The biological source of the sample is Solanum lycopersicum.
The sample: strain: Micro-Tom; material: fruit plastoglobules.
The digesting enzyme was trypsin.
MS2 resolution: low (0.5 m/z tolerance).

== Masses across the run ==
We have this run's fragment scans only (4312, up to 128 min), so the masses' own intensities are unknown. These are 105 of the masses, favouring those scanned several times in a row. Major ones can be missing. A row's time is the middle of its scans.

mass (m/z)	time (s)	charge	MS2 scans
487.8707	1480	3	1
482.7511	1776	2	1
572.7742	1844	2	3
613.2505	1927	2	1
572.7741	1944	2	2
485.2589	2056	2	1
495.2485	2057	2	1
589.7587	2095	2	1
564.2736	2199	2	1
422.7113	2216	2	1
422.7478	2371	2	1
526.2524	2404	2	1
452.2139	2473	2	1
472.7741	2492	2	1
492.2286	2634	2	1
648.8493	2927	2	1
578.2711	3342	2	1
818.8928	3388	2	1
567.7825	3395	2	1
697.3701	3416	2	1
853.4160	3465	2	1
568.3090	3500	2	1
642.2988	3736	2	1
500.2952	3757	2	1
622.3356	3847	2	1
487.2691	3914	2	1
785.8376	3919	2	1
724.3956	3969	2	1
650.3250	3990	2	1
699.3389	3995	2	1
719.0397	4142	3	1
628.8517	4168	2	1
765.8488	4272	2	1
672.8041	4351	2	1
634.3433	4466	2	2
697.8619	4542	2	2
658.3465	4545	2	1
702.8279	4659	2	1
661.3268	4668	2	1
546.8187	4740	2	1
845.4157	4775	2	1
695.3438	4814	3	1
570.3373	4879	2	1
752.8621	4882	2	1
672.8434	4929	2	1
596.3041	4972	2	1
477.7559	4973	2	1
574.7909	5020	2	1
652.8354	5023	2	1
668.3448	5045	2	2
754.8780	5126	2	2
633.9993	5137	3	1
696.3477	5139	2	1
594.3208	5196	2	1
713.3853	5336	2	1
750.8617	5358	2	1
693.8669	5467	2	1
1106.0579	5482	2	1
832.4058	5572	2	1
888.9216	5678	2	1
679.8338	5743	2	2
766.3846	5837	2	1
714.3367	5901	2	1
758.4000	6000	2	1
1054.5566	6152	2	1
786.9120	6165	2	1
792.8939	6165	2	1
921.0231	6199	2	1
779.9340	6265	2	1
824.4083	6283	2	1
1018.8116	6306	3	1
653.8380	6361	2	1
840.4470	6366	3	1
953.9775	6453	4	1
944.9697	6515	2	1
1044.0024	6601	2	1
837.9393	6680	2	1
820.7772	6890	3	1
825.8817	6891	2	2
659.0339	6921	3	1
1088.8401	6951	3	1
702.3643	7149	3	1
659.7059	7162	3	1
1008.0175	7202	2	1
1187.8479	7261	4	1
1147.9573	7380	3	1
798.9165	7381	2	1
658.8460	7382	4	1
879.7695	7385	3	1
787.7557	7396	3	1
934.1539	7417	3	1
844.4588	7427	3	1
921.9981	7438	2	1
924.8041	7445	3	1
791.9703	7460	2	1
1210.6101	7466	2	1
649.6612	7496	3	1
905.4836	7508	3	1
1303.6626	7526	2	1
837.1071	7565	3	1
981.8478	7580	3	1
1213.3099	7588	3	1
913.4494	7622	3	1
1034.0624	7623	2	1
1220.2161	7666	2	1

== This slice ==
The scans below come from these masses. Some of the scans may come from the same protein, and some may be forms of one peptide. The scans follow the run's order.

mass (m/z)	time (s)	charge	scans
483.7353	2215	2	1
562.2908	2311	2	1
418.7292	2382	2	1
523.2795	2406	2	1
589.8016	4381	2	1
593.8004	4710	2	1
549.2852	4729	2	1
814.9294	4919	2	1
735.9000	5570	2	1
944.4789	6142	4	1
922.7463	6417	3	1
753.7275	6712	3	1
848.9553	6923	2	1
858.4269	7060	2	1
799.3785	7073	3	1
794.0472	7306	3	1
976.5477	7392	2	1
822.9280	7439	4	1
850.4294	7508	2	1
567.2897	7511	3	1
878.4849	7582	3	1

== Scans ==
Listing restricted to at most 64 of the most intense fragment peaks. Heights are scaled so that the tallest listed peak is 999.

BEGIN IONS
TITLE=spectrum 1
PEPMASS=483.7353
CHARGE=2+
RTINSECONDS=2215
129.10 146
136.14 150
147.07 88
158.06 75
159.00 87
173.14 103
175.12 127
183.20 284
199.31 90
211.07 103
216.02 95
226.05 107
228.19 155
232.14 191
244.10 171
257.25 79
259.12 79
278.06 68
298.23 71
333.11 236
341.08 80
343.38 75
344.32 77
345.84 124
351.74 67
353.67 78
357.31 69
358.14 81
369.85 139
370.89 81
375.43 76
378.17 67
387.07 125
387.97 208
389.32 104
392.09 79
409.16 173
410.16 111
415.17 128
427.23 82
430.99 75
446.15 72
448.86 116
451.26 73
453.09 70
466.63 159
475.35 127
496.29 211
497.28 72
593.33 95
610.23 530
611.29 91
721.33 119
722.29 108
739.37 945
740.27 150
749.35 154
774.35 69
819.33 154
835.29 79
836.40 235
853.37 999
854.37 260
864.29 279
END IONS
Labelled peaks: y1 +R = 175.12, y2 +G = 232.14, y3 +T = 333.11, y4 +Y = 496.29, y5 +N = 610.23, y6 +E = 739.37, y7 +N = 853.37, y7++ = 427.23, b2 +IN = 228.19, b3 +E = 357.31, y1-NH3 = 158.06, y6-H2O = 721.33, y7-H2O = 835.29, y7-NH3 = 836.40, b2-NH3 = 211.07, b7-H2O = 774.35, imm Y = 136.14, y4 iso1 = 497.28, y5 iso1 = 611.29, y6 iso1 = 740.27, y7 iso1 = 854.37
Candidate: INENYTGR
Reliability: 0.99
From: Carotenoid cleavage dioxygenase 1B (CCD1B, Q6E4P4)

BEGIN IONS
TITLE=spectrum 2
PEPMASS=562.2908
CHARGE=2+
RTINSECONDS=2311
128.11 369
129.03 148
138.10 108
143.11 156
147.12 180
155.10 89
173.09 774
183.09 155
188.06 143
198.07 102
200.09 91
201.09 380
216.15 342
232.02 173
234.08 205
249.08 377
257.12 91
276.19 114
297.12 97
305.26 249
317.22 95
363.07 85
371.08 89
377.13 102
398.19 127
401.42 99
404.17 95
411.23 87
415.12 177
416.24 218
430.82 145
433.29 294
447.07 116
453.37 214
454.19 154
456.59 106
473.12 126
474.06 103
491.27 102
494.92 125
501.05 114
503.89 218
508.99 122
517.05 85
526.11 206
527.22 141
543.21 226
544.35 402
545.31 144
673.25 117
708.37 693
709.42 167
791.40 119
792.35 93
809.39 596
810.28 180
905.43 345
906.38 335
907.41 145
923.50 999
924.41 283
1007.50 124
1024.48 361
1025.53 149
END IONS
Labelled peaks: y1 +K = 147.12, y2 +S = 234.08, y3 +A = 305.26, y4 +Q = 433.29, y6 +FQ = 708.37, y7 +T = 809.39, y8 +N = 923.50, y9 +T = 1024.48, b2 +VT = 201.09, b4 +NT = 416.24, y2-H2O = 216.15, y9-NH3 = 1007.50, b2-H2O = 183.09, b3-H2O = 297.12, b4-H2O = 398.19, b6-H2O = 673.25, a2 = 173.09, y7-H2O or a7 = 791.40, y6 iso1 = 709.42, y7 iso1 = 810.28, y8 iso1 = 924.41, y9 iso1 = 1025.53
Candidate: VTNTFQQASK
Reliability: 0.99
From: Mannan endo-1,4-beta-mannosidase 4 (MAN4, Q8L5J1)

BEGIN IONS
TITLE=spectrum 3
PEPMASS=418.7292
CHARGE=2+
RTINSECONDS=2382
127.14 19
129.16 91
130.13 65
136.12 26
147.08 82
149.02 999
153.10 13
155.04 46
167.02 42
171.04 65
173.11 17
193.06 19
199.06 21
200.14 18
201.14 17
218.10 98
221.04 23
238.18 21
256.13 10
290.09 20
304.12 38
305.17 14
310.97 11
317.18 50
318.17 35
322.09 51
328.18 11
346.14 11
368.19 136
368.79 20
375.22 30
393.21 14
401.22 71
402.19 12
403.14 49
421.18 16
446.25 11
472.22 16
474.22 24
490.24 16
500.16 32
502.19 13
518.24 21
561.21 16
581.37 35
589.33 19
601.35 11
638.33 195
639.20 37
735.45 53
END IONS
Labelled peaks: y1 +K = 147.08, y2 +A = 218.10, y3 +V = 317.18, y5 +YT = 581.37, y6 +G = 638.33, y7 +P = 735.45, y7++ = 368.19, b2 +TP = 199.06, y1-H2O = 129.16, b3-H2O = 238.18, a2 = 171.04, imm Y = 136.12, y6 iso1 = 639.20
Candidate: TPGYTVAK
Reliability: 0.99
From: Mannan endo-1,4-beta-mannosidase 4 (MAN4, Q8L5J1)

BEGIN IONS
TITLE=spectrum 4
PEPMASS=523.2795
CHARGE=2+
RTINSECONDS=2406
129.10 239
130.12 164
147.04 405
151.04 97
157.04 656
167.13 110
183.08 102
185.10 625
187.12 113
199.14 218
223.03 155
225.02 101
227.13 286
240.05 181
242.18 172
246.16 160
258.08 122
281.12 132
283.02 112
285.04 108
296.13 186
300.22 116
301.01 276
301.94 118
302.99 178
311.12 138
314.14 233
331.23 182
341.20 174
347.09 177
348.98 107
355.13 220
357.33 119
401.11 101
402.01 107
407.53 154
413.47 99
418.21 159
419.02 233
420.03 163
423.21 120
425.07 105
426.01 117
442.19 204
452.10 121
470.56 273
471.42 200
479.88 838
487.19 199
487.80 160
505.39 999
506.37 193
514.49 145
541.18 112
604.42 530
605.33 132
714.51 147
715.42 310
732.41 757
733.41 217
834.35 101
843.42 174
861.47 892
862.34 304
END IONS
Labelled peaks: y1 +K = 147.04, y2 +V = 246.16, y3 +T = 347.09, y4 +A = 418.21, y5 +S = 505.39, y6 +V = 604.42, y7 +Q = 732.41, y8 +E = 861.47, y9++ +P = 479.88, b2 +SP = 185.10, b3 +E = 314.14, b4 +Q = 442.19, b5 +V = 541.18, y1-H2O = 129.10, y7-NH3 = 715.42, y8-H2O = 843.42, b2-H2O = 167.13, b3-H2O = 296.13, a2 = 157.04, parent-H2O++ = 514.49, y5 iso1 = 506.37, y6 iso1 = 605.33, y7 iso1 = 733.41, y8 iso1 = 862.34
Candidate: SPEQVSATVK
Reliability: 0.99
From: a variant or close relative of Clathrin heavy chain (A0A3Q7GJG3)

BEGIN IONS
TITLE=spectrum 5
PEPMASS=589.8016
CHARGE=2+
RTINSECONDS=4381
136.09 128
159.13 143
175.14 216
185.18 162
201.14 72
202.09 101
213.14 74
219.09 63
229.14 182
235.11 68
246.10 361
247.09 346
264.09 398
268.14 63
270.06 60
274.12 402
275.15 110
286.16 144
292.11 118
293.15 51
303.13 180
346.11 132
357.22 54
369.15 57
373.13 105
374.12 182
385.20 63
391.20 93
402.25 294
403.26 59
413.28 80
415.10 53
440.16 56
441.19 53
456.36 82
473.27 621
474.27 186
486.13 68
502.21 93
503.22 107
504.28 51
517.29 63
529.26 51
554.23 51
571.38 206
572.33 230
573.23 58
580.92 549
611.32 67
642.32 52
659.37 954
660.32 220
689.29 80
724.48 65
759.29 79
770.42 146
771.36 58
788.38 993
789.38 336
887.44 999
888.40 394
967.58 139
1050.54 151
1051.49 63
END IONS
Labelled peaks: y1 +R = 175.14, y2 +Q = 303.13, y3 +V = 402.25, y4 +A = 473.27, y5 +W = 659.37, y6 +E = 788.38, y7 +V = 887.44, y8 +Y = 1050.54, b2 +QY = 292.11, b3 +V = 391.20, y2-NH3 = 286.16, y3-NH3 = 385.20, y5-NH3 = 642.32, y6-H2O = 770.42, b2-H2O = 274.12, b3-H2O = 373.13, b3-NH3 = 374.12, b4-H2O = 502.21, b4-NH3 = 503.22, b5-NH3 = 689.29, b6-H2O = 759.29, a2 = 264.09, parent-H2O++ = 580.92, imm Y = 136.09, imm W = 159.13, y3 iso1 = 403.26, y4 iso1 = 474.27, y5 iso1 = 660.32, y6 iso1 = 789.38, y7 iso1 = 888.40, y8 iso1 = 1051.49
Candidate: QYVEWAVQR
Reliability: 0.99
From: Mannan endo-1,4-beta-mannosidase 4 (MAN4, Q8L5J1)

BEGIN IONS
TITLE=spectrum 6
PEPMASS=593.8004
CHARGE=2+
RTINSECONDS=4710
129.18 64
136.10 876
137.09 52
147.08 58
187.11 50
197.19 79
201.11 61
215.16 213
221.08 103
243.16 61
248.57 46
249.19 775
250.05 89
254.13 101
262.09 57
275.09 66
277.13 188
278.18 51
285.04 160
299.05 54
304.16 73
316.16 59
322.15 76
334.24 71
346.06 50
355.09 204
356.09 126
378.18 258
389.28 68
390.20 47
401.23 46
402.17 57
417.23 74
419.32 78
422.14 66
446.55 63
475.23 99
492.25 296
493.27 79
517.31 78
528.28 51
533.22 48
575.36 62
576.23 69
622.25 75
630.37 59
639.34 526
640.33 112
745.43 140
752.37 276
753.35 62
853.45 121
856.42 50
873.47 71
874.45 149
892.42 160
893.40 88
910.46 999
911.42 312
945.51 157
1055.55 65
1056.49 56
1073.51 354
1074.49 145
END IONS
Labelled peaks: y1 +K = 147.08, y3 +C[Carbamidomethyl]A = 378.18, y4 +N = 492.25, y5 +F = 639.34, y6 +I = 752.37, y7 +T = 853.45, y8 +G = 910.46, y9 +Y = 1073.51, b2 +IY = 277.13, b3 +G = 334.24, y1-H2O = 129.18, y2-NH3 = 201.11, y4-NH3 = 475.23, y5-NH3 = 622.25, y8-H2O = 892.42, y9-H2O = 1055.55, b3-H2O = 316.16, b4-H2O = 417.23, a2 = 249.19, imm Y = 136.10, y4 iso1 = 493.27, y5 iso1 = 640.33, y6 iso1 = 753.35, y8 iso1 = 911.42, y9 iso1 = 1074.49
Candidate: IYGTIFNC[Carbamidomethyl]AK
Reliability: 0.99
From: Mannan endo-1,4-beta-mannosidase 4 (MAN4, Q8L5J1)

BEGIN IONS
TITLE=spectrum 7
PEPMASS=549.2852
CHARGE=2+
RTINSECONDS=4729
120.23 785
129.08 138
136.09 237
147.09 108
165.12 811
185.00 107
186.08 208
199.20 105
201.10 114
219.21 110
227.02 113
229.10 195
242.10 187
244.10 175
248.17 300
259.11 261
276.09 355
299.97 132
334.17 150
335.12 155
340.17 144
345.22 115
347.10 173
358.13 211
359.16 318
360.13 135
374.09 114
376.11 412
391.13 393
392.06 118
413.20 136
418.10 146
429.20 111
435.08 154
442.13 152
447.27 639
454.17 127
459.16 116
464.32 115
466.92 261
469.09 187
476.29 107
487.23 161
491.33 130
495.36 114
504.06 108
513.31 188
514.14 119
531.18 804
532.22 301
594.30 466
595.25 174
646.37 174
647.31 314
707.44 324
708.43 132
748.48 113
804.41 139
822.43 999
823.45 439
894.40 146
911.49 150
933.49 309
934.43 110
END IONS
Labelled peaks: y1 +K = 147.09, y3 +QT = 376.11, y4 +A = 447.27, y5 +F = 594.30, y6 +L = 707.44, y7 +D = 822.43, b2 +FQ = 276.09, b3 +D = 391.13, y1-H2O = 129.08, y3-NH3 = 359.16, y4-H2O = 429.20, y7-H2O = 804.41, b2-NH3 = 259.11, b3-NH3 = 374.09, b4-NH3 = 487.23, y2 or a2 = 248.17, y8-NH3 or b8-H2O = 933.49, b3 iso1 = 392.06, y5 iso1 = 595.25, y6 iso1 = 708.43, y7 iso1 = 823.45
Candidate: FQDLFAQTK
Reliability: 0.99
From: Clathrin heavy chain (A0A3Q7GJG3)

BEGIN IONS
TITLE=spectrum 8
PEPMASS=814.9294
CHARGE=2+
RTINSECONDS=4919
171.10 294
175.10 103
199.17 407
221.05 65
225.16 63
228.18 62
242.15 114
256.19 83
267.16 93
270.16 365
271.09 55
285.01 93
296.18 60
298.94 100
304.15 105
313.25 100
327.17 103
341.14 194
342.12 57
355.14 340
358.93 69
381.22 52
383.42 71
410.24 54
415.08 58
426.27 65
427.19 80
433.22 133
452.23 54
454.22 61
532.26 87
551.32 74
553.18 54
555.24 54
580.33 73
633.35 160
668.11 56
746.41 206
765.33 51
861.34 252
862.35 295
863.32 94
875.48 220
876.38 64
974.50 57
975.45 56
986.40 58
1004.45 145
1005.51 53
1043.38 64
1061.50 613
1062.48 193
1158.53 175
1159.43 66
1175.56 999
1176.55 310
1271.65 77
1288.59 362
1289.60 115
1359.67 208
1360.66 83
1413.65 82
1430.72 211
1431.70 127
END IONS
Labelled peaks: y1 +R = 175.10, y2 +E = 304.15, y3 +E = 433.22, y4 +V = 532.26, y5 +T = 633.35, y6 +L = 746.41, y7 +E = 875.48, y8 +E = 1004.45, y9 +G = 1061.50, y10 +N = 1175.56, y11 +L = 1288.59, y12 +A = 1359.67, y13 +A = 1430.72, y14++ +V = 765.33, b2 +VV = 199.17, b3 +A = 270.16, b4 +A = 341.14, b5 +L = 454.22, y8-H2O = 986.40, y10-NH3 = 1158.53, y11-NH3 = 1271.65, y13-NH3 = 1413.65, b6-NH3 = 551.32, a2 = 171.10, a3 = 242.15, a4 = 313.25, a5 = 426.27, y7 iso1 = 876.38, y8 iso1 = 1005.51, y9 iso1 = 1062.48, y10-NH3 iso1 = 1159.43, y10 iso1 = 1176.55, y11 iso1 = 1289.60, y12 iso1 = 1360.66, y13 iso1 = 1431.70
Candidate: VVAALNGEELTVEER
Reliability: 0.99
From: 14-3-3 protein 5 (TFT5, P93210)

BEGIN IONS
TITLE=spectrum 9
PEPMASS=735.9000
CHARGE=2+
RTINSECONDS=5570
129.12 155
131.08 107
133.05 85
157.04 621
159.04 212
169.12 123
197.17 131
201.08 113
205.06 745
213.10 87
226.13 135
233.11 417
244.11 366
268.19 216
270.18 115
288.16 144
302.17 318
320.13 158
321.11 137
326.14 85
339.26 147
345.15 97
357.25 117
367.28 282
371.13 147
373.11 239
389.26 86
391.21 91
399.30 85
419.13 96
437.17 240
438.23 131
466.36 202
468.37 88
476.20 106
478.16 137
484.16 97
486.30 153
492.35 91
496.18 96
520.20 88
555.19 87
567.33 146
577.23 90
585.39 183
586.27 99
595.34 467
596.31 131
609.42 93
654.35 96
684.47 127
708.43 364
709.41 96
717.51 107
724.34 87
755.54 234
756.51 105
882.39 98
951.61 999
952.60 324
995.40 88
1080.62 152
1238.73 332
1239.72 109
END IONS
Labelled peaks: y2 +PK = 244.11, y3 +L = 357.25, y4 +E = 486.30, y5 +V = 585.39, y6 +V = 684.47, y7 +A = 755.54, y9 +PV = 951.61, y10 +E = 1080.62, y12 +SA = 1238.73, b2 +TM = 233.11, b3 +S = 320.13, b4 +A = 391.21, b5 +E = 520.20, y1-H2O = 129.12, y2-H2O = 226.13, y3-H2O = 339.26, b3-H2O = 302.17, b4-H2O = 373.11, a2 = 205.06, y5-H2O or y11-H2O++ = 567.33, y7 iso1 = 756.51, y9 iso1 = 952.60, y12 iso1 = 1239.72
Candidate: TMSAEPVAVVELPK
Reliability: 0.99
From: Carotenoid cleavage dioxygenase 1B (CCD1B, Q6E4P4)

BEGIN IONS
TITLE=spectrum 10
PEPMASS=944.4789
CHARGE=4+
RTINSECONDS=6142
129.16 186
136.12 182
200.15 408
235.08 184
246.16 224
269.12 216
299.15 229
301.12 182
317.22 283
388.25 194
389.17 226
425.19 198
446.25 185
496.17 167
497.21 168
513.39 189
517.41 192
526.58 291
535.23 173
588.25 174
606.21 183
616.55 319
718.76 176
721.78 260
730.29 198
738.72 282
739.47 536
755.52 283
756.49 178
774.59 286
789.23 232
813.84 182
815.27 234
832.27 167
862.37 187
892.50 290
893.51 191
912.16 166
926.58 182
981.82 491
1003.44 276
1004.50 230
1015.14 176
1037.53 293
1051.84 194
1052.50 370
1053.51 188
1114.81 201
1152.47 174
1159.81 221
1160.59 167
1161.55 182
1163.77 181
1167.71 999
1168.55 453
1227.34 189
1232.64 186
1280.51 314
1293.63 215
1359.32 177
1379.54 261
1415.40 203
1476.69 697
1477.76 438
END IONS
Labelled peaks: y2 +VK = 246.16, y3 +A = 317.22, y7 = 755.52, y8 +H = 892.50, y9 +C[Carbamidomethyl] = 1052.50, y11 +LD = 1280.51, y12 +V = 1379.54, y13 +P = 1476.69, y14++ +A = 774.59, y24++ = 1293.63, y26++ +IM = 1415.40, y27+++ +I = 981.82, y32+++ = 1163.77, b2 +GA = 129.16, b3 +A = 200.15, b6 +SFT = 535.23, b7 +A = 606.21, y3-H2O = 299.15, y23-H2O++ = 1227.34, b4-H2O = 269.12, b7-H2O = 588.25, b22++ or y31+++ = 1114.81, y22++ or y10 = 1167.71, imm Y = 136.12, y7 iso1 = 756.49, y8 iso1 = 893.51, y9 iso1 = 1053.51, y13 iso1 = 1477.76
Candidate: GAASFTAQVIIMNHPGQIGNGYAPVLDC[Carbamidomethyl]HTSHIAVK
Reliability: 0.99
From: Elongation factor 1-alpha (P17786)

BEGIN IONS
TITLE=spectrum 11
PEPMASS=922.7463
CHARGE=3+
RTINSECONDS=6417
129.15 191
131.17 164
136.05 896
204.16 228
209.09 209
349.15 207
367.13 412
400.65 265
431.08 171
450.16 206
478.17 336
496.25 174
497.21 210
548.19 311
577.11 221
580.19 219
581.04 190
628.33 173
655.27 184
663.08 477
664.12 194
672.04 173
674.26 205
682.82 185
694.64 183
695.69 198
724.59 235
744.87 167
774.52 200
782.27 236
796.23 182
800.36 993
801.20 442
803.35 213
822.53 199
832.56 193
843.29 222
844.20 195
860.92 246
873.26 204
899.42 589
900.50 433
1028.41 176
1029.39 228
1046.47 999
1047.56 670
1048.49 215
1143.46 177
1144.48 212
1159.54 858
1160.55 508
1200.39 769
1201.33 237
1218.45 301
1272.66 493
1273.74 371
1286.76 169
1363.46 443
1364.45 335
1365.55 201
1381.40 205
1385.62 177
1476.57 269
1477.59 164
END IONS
Labelled peaks: y2 +GK = 204.16, y5 +ENT = 548.19, y7 +HD = 800.36, y7++ = 400.65, y8 +V = 899.42, y8++ = 450.16, y9 +F = 1046.47, y10 +L = 1159.54, y10++ = 580.19, y11 +I = 1272.66, y12 +L = 1385.62, y14++ +GY = 803.35, b11 = 1218.45, b12 +Y = 1381.40, y1-H2O = 129.15, y7-H2O = 782.27, b2-NH3 = 209.09, b4-NH3 = 367.13, b5-NH3 = 496.25, b6-H2O = 655.27, b10-H2O = 1143.46, b11-H2O = 1200.39, b12-H2O = 1363.46, b13-H2O = 1476.57, y15++ or b15++ = 860.92, b9-H2O or y9-H2O = 1028.41, b9-NH3 or y9-NH3 = 1029.39, imm Y = 136.05, y7 iso1 = 801.20, y8 iso1 = 900.50, y10 iso1 = 1160.55, b11-H2O iso1 = 1201.33, y11 iso1 = 1273.74, b12-H2O iso1 = 1364.45, b13-H2O iso1 = 1477.59
Candidate: QPGTEC[Carbamidomethyl]EEDDGYLILFVHDENTGK
Reliability: 0.99
From: Carotenoid cleavage dioxygenase 1B (CCD1B, Q6E4P4)

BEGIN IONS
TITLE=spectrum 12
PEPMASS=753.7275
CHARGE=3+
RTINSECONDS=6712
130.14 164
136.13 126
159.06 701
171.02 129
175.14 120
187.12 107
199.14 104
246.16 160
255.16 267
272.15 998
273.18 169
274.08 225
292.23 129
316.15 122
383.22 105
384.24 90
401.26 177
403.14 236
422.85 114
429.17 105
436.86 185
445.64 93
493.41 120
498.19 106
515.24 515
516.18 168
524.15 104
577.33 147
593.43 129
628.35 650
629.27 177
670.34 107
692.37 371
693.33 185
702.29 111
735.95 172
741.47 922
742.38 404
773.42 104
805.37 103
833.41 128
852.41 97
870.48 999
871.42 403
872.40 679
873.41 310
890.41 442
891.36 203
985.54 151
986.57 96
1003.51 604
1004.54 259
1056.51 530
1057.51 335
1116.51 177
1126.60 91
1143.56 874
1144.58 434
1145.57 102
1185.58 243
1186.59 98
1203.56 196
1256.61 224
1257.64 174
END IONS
Labelled peaks: y1 +R = 175.14, y2 +P = 272.15, y3 +E = 401.26, y4 +N = 515.24, y5 +I = 628.35, y6 +L = 741.47, y7 +E = 870.48, y8 +W = 1056.51, y9 +S = 1143.56, y10 +L = 1256.61, y12++ +TI = 735.95, b2 +VA = 171.02, b5 +YKD = 577.33, b6 +D = 692.37, b8 +PT = 890.41, b8++ = 445.64, b9 +I = 1003.51, b10 +L = 1116.51, b11 +S = 1203.56, y2-NH3 = 255.16, y3-H2O = 383.22, y4-NH3 = 498.19, y7-H2O = 852.41, b3-H2O = 316.15, b8-H2O = 872.40, b9-H2O++ = 493.41, b11-H2O = 1185.58, b11-H2O++ = 593.43, b17-H2O++ or b9-H2O = 985.54, imm Y = 136.13, imm W = 159.06, y4 iso1 = 516.18, y5 iso1 = 629.27, b6 iso1 = 693.33, y6 iso1 = 742.38, y7 iso1 = 871.42, b8-H2O iso1 = 873.41, b8 iso1 = 891.36, b9 iso1 = 1004.54, y8 iso1 = 1057.51, y9 iso1 = 1144.58, b11-H2O iso1 = 1186.59, y10 iso1 = 1257.64
Candidate: VAYKDDPTILSWELINEPR
Reliability: 0.99
From: Mannan endo-1,4-beta-mannosidase 4 (MAN4, Q8L5J1)

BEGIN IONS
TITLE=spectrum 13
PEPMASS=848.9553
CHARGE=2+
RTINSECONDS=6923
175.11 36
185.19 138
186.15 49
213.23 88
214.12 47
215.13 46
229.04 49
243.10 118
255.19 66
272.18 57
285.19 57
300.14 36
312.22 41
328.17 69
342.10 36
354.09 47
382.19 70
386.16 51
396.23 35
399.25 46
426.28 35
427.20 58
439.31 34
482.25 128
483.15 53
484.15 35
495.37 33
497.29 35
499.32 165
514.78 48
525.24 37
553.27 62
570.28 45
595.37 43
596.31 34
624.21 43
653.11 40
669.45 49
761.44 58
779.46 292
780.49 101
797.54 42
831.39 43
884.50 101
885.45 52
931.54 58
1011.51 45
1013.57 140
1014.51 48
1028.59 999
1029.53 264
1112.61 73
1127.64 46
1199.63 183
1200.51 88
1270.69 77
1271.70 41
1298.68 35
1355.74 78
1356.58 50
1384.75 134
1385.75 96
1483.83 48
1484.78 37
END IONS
Labelled peaks: y1 +R = 175.11, y4 +GPG = 386.16, y5 +L = 499.32, y7 +FD = 761.44, y9 +GI = 931.54, y10 +P = 1028.59, y10++ = 514.78, y11 +V = 1127.64, y13 +GN = 1298.68, y14 +G = 1355.74, b2 +LE = 243.10, b3 +V = 342.10, b4 +G = 399.25, b6 +GN = 570.28, b7 +V = 669.45, y3-NH3 = 312.22, y5-NH3 = 482.25, y10-NH3 = 1011.51, b4-NH3 = 382.19, b6-NH3 = 553.27, y5-NH3 iso1 = 483.15, y10 iso1 = 1029.53, y14 iso1 = 1356.58
Candidate: LEVGGNVPGIFDLGPGR
Reliability: 0.99
From: Carotenoid cleavage dioxygenase 1B (CCD1B, Q6E4P4)

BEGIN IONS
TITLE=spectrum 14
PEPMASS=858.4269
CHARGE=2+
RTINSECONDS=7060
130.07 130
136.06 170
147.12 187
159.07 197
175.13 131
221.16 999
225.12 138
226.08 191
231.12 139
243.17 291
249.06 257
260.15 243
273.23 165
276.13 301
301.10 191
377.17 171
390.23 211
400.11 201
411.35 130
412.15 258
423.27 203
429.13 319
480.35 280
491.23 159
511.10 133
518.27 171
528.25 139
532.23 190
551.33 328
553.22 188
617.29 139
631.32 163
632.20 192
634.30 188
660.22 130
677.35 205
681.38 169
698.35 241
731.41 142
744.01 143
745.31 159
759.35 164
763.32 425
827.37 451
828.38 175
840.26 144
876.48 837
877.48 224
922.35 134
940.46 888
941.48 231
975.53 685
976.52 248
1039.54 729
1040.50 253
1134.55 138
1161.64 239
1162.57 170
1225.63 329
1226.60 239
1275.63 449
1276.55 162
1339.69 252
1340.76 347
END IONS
Labelled peaks: y1 +K = 147.12, y2 +L = 260.15, y3 +Y = 423.27, y4 +G = 480.35, y5 +A = 551.33, y6 +M[Oxidation] = 698.35, y7 +E = 827.37, y8 +L = 940.46, y9 +V = 1039.54, y10 +W = 1225.63, y11 +N = 1339.69, b2 +TF = 249.06, b3 +Q = 377.17, b4 +N = 491.23, b5 +W = 677.35, y1-NH3 = 130.07, y2-NH3 = 243.17, y6-NH3 = 681.38, b2-H2O = 231.12, b5-NH3 = 660.22, b6-NH3 = 759.35, b11-H2O = 1275.63, a2 = 221.16, imm Y = 136.06, imm W = 159.07, y7 iso1 = 828.38, y8 iso1 = 941.48, y9 iso1 = 1040.50, y10 iso1 = 1226.60
Candidate: TFQNWVLEM[Oxidation]AGYLK
Reliability: 0.99
From: Mannan endo-1,4-beta-mannosidase 4 (MAN4, Q8L5J1)

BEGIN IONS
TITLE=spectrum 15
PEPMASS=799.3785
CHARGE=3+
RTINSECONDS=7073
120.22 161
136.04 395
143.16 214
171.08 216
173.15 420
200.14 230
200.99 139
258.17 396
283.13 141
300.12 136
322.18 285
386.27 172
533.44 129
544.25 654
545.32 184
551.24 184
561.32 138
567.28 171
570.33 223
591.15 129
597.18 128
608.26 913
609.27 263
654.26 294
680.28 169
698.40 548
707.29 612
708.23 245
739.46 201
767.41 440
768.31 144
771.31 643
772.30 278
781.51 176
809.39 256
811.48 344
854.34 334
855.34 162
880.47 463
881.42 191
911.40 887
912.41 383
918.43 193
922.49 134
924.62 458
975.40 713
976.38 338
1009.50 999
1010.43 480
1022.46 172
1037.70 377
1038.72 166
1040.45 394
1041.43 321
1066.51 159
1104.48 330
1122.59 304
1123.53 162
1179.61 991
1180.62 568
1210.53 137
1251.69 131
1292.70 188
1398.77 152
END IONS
Labelled peaks: y2 +M[Oxidation]R = 322.18, y4 +ND = 551.24, y5 +G = 608.26, y6 +Y = 771.31, y6++ = 386.27, y7 +F = 918.43, y8 +G = 975.40, y9 +E = 1104.48, b6 = 654.26, b7 +L = 767.41, b8 +L = 880.47, b9 +E = 1009.50, b10 +I = 1122.59, b11 +G = 1179.61, b12 +L = 1292.70, y5-NH3 = 591.15, a2 = 173.15, imm F = 120.22, imm Y = 136.04, b7 iso1 = 768.31, y6 iso1 = 772.30, b8 iso1 = 881.42, y8 iso1 = 976.38, b9 iso1 = 1010.43, b10 iso1 = 1123.53, b11 iso1 = 1180.62
Candidate: SIDSNHLLEIGLEGFYGNDM[Oxidation]R
Reliability: 0.99
From: Mannan endo-1,4-beta-mannosidase 4 (MAN4, Q8L5J1)

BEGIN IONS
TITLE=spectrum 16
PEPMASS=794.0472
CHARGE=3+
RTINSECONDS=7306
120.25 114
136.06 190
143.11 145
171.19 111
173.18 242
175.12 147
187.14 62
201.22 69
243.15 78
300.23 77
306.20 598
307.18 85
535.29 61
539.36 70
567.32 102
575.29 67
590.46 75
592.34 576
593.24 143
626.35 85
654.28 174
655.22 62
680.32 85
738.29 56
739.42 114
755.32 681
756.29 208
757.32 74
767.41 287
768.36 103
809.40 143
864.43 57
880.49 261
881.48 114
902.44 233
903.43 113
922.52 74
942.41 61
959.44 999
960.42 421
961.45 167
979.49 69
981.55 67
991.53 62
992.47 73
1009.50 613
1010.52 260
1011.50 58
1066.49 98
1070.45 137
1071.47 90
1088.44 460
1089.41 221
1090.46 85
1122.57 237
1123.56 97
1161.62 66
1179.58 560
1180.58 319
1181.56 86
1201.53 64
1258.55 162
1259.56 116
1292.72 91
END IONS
Relative to scan 15, this peptide measures about 15.99 Da lighter. Shared peaks include that scan's b6, b7, b8, b9, b10, b11 and b12. Shifted by that mass: that scan's y2 to 306.20, y4 to 535.29, y5 to 592.34, y6 to 755.32, y7 to 902.44.
Labelled peaks: y1 +R = 175.12, y2 +M = 306.20, y4 +ND = 535.29, y5 +G = 592.34, y6 +Y = 755.32, y7 +F = 902.44, y8 +G = 959.44, y9 +E = 1088.44, y10 +L = 1201.53, y11 +G = 1258.55, y15++ = 864.43, b2 +SI = 201.22, b6 = 654.28, b7 +L = 767.41, b8 +L = 880.49, b9 +E = 1009.50, b10 +I = 1122.57, b11 +G = 1179.58, b11++ = 590.46, b12 +L = 1292.72, y5-NH3 = 575.29, y6-NH3 = 738.29, y8-NH3 = 942.41, y9-H2O = 1070.45, b9-H2O = 991.53, b9-NH3 = 992.47, b11-H2O = 1161.62, a2 = 173.18, a7 = 739.42, a9 = 981.55, imm Y = 136.06, y5 iso1 = 593.24, b6 iso1 = 655.22, y6 iso1 = 756.29, b7 iso1 = 768.36, b8 iso1 = 881.48, y7 iso1 = 903.43, y8 iso1 = 960.42, b9 iso1 = 1010.52, y9 iso1 = 1089.41, b10 iso1 = 1123.56, b11 iso1 = 1180.58, y11 iso1 = 1259.56
Candidate: SIDSNHLLEIGLEGFYGNDMR
Reliability: 0.99
From: Mannan endo-1,4-beta-mannosidase 4 (MAN4, Q8L5J1)

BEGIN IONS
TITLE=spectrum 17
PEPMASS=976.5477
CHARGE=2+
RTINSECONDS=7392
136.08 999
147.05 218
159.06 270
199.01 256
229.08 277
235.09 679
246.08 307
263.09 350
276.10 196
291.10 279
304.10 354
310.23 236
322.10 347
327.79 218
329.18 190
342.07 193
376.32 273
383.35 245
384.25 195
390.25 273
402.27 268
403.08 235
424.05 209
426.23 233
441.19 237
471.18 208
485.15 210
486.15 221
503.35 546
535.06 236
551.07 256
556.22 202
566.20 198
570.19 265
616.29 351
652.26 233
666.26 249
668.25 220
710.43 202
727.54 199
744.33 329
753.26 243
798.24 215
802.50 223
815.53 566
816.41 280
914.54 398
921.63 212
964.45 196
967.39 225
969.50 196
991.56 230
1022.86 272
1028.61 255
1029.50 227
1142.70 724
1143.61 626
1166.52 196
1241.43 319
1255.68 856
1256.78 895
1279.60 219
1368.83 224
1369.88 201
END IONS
Labelled peaks: y1 +K = 147.05, y2 +V = 246.08, y4 +GV = 402.27, y5 +T = 503.35, y6 +I = 616.29, y7 +Q = 744.33, y8 +A = 815.53, y9 +V = 914.54, y10 +N = 1028.61, y11 +N = 1142.70, y12 +L = 1255.68, y13 +I = 1368.83, b2 +YV = 263.09, b3 +Y = 426.23, y2-NH3 = 229.08, b5-H2O = 566.20, a2 = 235.09, a5 = 556.22, parent-H2O++ = 967.39, y8 iso1 = 816.41, y11 iso1 = 1143.61, y13 iso1 = 1369.88
Candidate: YVYGTILNNVAQITGVVK
Reliability: 0.99
From: Carotenoid cleavage dioxygenase 1B (CCD1B, Q6E4P4)

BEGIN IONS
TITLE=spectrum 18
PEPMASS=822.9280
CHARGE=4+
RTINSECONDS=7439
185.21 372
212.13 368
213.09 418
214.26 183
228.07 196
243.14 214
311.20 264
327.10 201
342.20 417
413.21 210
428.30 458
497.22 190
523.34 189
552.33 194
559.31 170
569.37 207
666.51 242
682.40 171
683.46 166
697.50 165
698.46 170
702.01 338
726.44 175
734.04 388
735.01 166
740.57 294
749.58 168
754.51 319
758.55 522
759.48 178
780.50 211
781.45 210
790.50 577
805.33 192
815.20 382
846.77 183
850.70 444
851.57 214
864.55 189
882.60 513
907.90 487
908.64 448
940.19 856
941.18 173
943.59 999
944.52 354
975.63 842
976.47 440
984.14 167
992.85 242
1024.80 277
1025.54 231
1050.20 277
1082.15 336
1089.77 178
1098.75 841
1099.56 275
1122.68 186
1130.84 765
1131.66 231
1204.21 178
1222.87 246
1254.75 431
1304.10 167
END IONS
Labelled peaks: y3 +RPR = 428.30, y11++ = 698.46, y12++ +A = 734.04, y16++ = 940.19, y17++ +A = 975.63, y19++ +NV = 1082.15, y20++ +P = 1130.84, y21++ +F = 1204.21, y22++ +T = 1254.75, y23++ +V = 1304.10, y24+++ +L = 907.90, b2 +VL = 213.09, b3 +E = 342.20, b5 +IN = 569.37, b6 +L = 682.40, b5-NH3 = 552.33, b8-H2O = 864.55, a2 = 185.21, b14-H2O++ or y20+++ = 754.51, b16-H2O++ or y14++ = 846.77, y15++ or b8 = 882.60
Candidate: VLEINLVTFPNVADAILANGM[Oxidation]FSHYDRPR
Reliability: 0.98
From: Clathrin heavy chain (A0A3Q7GJG3)

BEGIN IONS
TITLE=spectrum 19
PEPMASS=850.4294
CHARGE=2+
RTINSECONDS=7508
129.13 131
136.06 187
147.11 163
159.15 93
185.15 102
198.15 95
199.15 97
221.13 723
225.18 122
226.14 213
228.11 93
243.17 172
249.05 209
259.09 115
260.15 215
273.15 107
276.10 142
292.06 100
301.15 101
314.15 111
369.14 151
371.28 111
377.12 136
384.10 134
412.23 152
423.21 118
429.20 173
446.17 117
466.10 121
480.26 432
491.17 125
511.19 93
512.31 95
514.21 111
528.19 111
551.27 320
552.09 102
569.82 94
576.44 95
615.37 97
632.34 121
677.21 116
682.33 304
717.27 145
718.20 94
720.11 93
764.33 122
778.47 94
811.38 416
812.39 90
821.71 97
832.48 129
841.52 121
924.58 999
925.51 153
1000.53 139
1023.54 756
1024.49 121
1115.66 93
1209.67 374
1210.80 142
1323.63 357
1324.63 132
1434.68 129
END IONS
Compared with scan 14, the neutral mass is about 16.00 Da lighter. Recurring here: that scan's b3, b4, b5, y1, y2, y3, y4 and y5. Moved by the same mass: scan 14's y6 to 682.33, y7 to 811.38, y8 to 924.58, y9 to 1023.54, y10 to 1209.67.
Labelled peaks: y1 +K = 147.11, y2 +L = 260.15, y3 +Y = 423.21, y4 +G = 480.26, y5 +A = 551.27, y6 +M = 682.33, y7 +E = 811.38, y8 +L = 924.58, y9 +V = 1023.54, y9++ = 512.31, y10 +W = 1209.67, y11 +N = 1323.63, b2 +TF = 249.05, b3 +Q = 377.12, b4 +N = 491.17, b5 +W = 677.21, y1-H2O = 129.13, y2-NH3 = 243.17, y12-NH3 = 1434.68, b8-H2O = 1000.53, a2 = 221.13, parent-H2O++ = 841.52, imm Y = 136.06, imm W = 159.15, y5 iso1 = 552.09, y7 iso1 = 812.39, y8 iso1 = 925.51, y9 iso1 = 1024.49, y10 iso1 = 1210.80, y11 iso1 = 1324.63
Candidate: TFQNWVLEMAGYLK
Reliability: 0.99
From: Mannan endo-1,4-beta-mannosidase 4 (MAN4, Q8L5J1)

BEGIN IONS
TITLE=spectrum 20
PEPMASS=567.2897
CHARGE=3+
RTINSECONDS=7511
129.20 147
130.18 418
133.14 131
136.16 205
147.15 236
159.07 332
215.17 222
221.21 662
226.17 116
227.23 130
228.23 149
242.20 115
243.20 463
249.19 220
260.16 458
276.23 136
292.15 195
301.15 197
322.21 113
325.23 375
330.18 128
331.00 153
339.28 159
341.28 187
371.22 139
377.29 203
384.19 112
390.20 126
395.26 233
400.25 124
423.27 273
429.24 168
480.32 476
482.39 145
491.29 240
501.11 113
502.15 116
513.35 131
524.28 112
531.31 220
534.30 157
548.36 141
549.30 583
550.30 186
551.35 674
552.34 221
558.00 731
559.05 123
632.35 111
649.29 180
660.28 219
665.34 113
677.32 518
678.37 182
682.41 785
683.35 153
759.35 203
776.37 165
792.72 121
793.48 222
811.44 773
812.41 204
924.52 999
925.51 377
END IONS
The same neutral mass as scan 19, at another charge and at about the same time. Recurring here: scan 19's y1, y2, y3, y4, y5, y6, y7 and y8.
Labelled peaks: y1 +K = 147.15, y2 +L = 260.16, y3 +Y = 423.27, y4 +G = 480.32, y5 +A = 551.35, y5++ = 276.23, y6 +M = 682.41, y7 +E = 811.44, y8 +L = 924.52, b2 +TF = 249.19, b3 +Q = 377.29, b4 +N = 491.29, b5 +W = 677.32, b6 +V = 776.37, y2-H2O = 242.20, y2-NH3 = 243.20, y5-NH3 = 534.30, y6-NH3 = 665.34, b5-NH3 = 660.28, b6-NH3 = 759.35, a2 = 221.21, imm Y = 136.16, imm W = 159.07, y5 iso1 = 552.34, b5 iso1 = 678.37, y6 iso1 = 683.35, y7 iso1 = 812.41, y8 iso1 = 925.51
Candidate: TFQNWVLEMAGYLK
Reliability: 0.99
From: Mannan endo-1,4-beta-mannosidase 4 (MAN4, Q8L5J1)

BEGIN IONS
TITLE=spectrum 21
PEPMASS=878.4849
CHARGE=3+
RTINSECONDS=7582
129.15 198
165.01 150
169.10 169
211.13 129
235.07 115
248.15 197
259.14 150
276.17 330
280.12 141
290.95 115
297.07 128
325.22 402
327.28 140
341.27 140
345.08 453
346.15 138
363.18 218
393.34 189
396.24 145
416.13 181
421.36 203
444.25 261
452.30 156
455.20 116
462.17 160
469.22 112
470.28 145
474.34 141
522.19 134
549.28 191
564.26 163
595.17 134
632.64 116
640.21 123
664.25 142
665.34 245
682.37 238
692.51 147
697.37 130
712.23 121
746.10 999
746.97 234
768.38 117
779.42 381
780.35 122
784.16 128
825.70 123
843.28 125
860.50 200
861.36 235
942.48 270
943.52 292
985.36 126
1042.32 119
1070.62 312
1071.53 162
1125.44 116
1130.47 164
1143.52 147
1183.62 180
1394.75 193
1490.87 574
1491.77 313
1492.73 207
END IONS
Labelled peaks: y2 +TK = 248.15, y4 +LL = 474.34, y7 +FGT = 779.42, y8 +Y = 942.48, y9 +Q = 1070.62, y10 +L = 1183.62, y12++ +PL = 697.37, y13 +P = 1490.87, y13++ = 746.10, y15++ +QT = 860.50, b2 +FQ = 276.17, b3 +S = 363.18, b4 +V = 462.17, b11 = 1143.52, y1-H2O = 129.15, b2-NH3 = 259.14, b3-H2O = 345.08, b4-H2O = 444.25, b7-H2O = 768.38, y7 iso1 = 780.35, y9 iso1 = 1071.53, y13 iso1 = 1491.77
Candidate: FQSVPVQAGQTPPLLQYFGTLLTK
Reliability: 0.99
From: Clathrin heavy chain (A0A3Q7GJG3)

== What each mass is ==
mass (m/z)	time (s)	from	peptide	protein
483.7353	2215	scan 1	INENYTGR	CCD1B
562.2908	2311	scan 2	VTNTFQQASK	MAN4
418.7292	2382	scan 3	TPGYTVAK	MAN4
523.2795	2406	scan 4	SPEQVSATVK	a variant or close relative of Clathrin heavy chain (A0A3Q7GJG3)
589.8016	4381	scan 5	QYVEWAVQR	MAN4
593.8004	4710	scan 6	IYGTIFNC[Carbamidomethyl]AK	MAN4
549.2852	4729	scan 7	FQDLFAQTK	Clathrin heavy chain (A0A3Q7GJG3)
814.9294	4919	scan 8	VVAALNGEELTVEER	TFT5
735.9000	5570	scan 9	TMSAEPVAVVELPK	CCD1B
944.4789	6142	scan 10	GAASFTAQVIIMNHPGQIGNGYAPVLDC[Carbamidomethyl]HTSHIAVK	Elongation factor 1-alpha (P17786)
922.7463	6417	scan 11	QPGTEC[Carbamidomethyl]EEDDGYLILFVHDENTGK	CCD1B
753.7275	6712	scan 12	VAYKDDPTILSWELINEPR	MAN4
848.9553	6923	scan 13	LEVGGNVPGIFDLGPGR	CCD1B
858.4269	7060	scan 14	TFQNWVLEM[Oxidation]AGYLK	MAN4
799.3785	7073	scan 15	SIDSNHLLEIGLEGFYGNDM[Oxidation]R	MAN4
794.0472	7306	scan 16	SIDSNHLLEIGLEGFYGNDMR	MAN4
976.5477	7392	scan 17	YVYGTILNNVAQITGVVK	CCD1B
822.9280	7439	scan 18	VLEINLVTFPNVADAILANGM[Oxidation]FSHYDRPR	Clathrin heavy chain (A0A3Q7GJG3)
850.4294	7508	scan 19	TFQNWVLEMAGYLK	MAN4
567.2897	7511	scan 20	TFQNWVLEMAGYLK	MAN4
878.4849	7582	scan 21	FQSVPVQAGQTPPLLQYFGTLLTK	Clathrin heavy chain (A0A3Q7GJG3)

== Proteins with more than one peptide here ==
- Scans 1, 9, 11, 13 and 17: 5 peptides of Carotenoid cleavage dioxygenase 1B (CCD1B, Q6E4P4). These scans cover residues 408-415, 419-436, 450-466, 477-500 and 510-523 of its 545 residues.
- Scans 2, 3, 5, 6, 12, 14, 15, 16, 19 and 20: 7 peptides of Mannan endo-1,4-beta-mannosidase 4 (MAN4, Q8L5J1). These scans cover residues 70-79, 143-151, 188-206, 215-249, 325-332 and 340-349 of its 399 residues.
- Scans 4, 7, 18 and 21: 4 peptides of Clathrin heavy chain (A0A3Q7GJG3) or of its close relatives.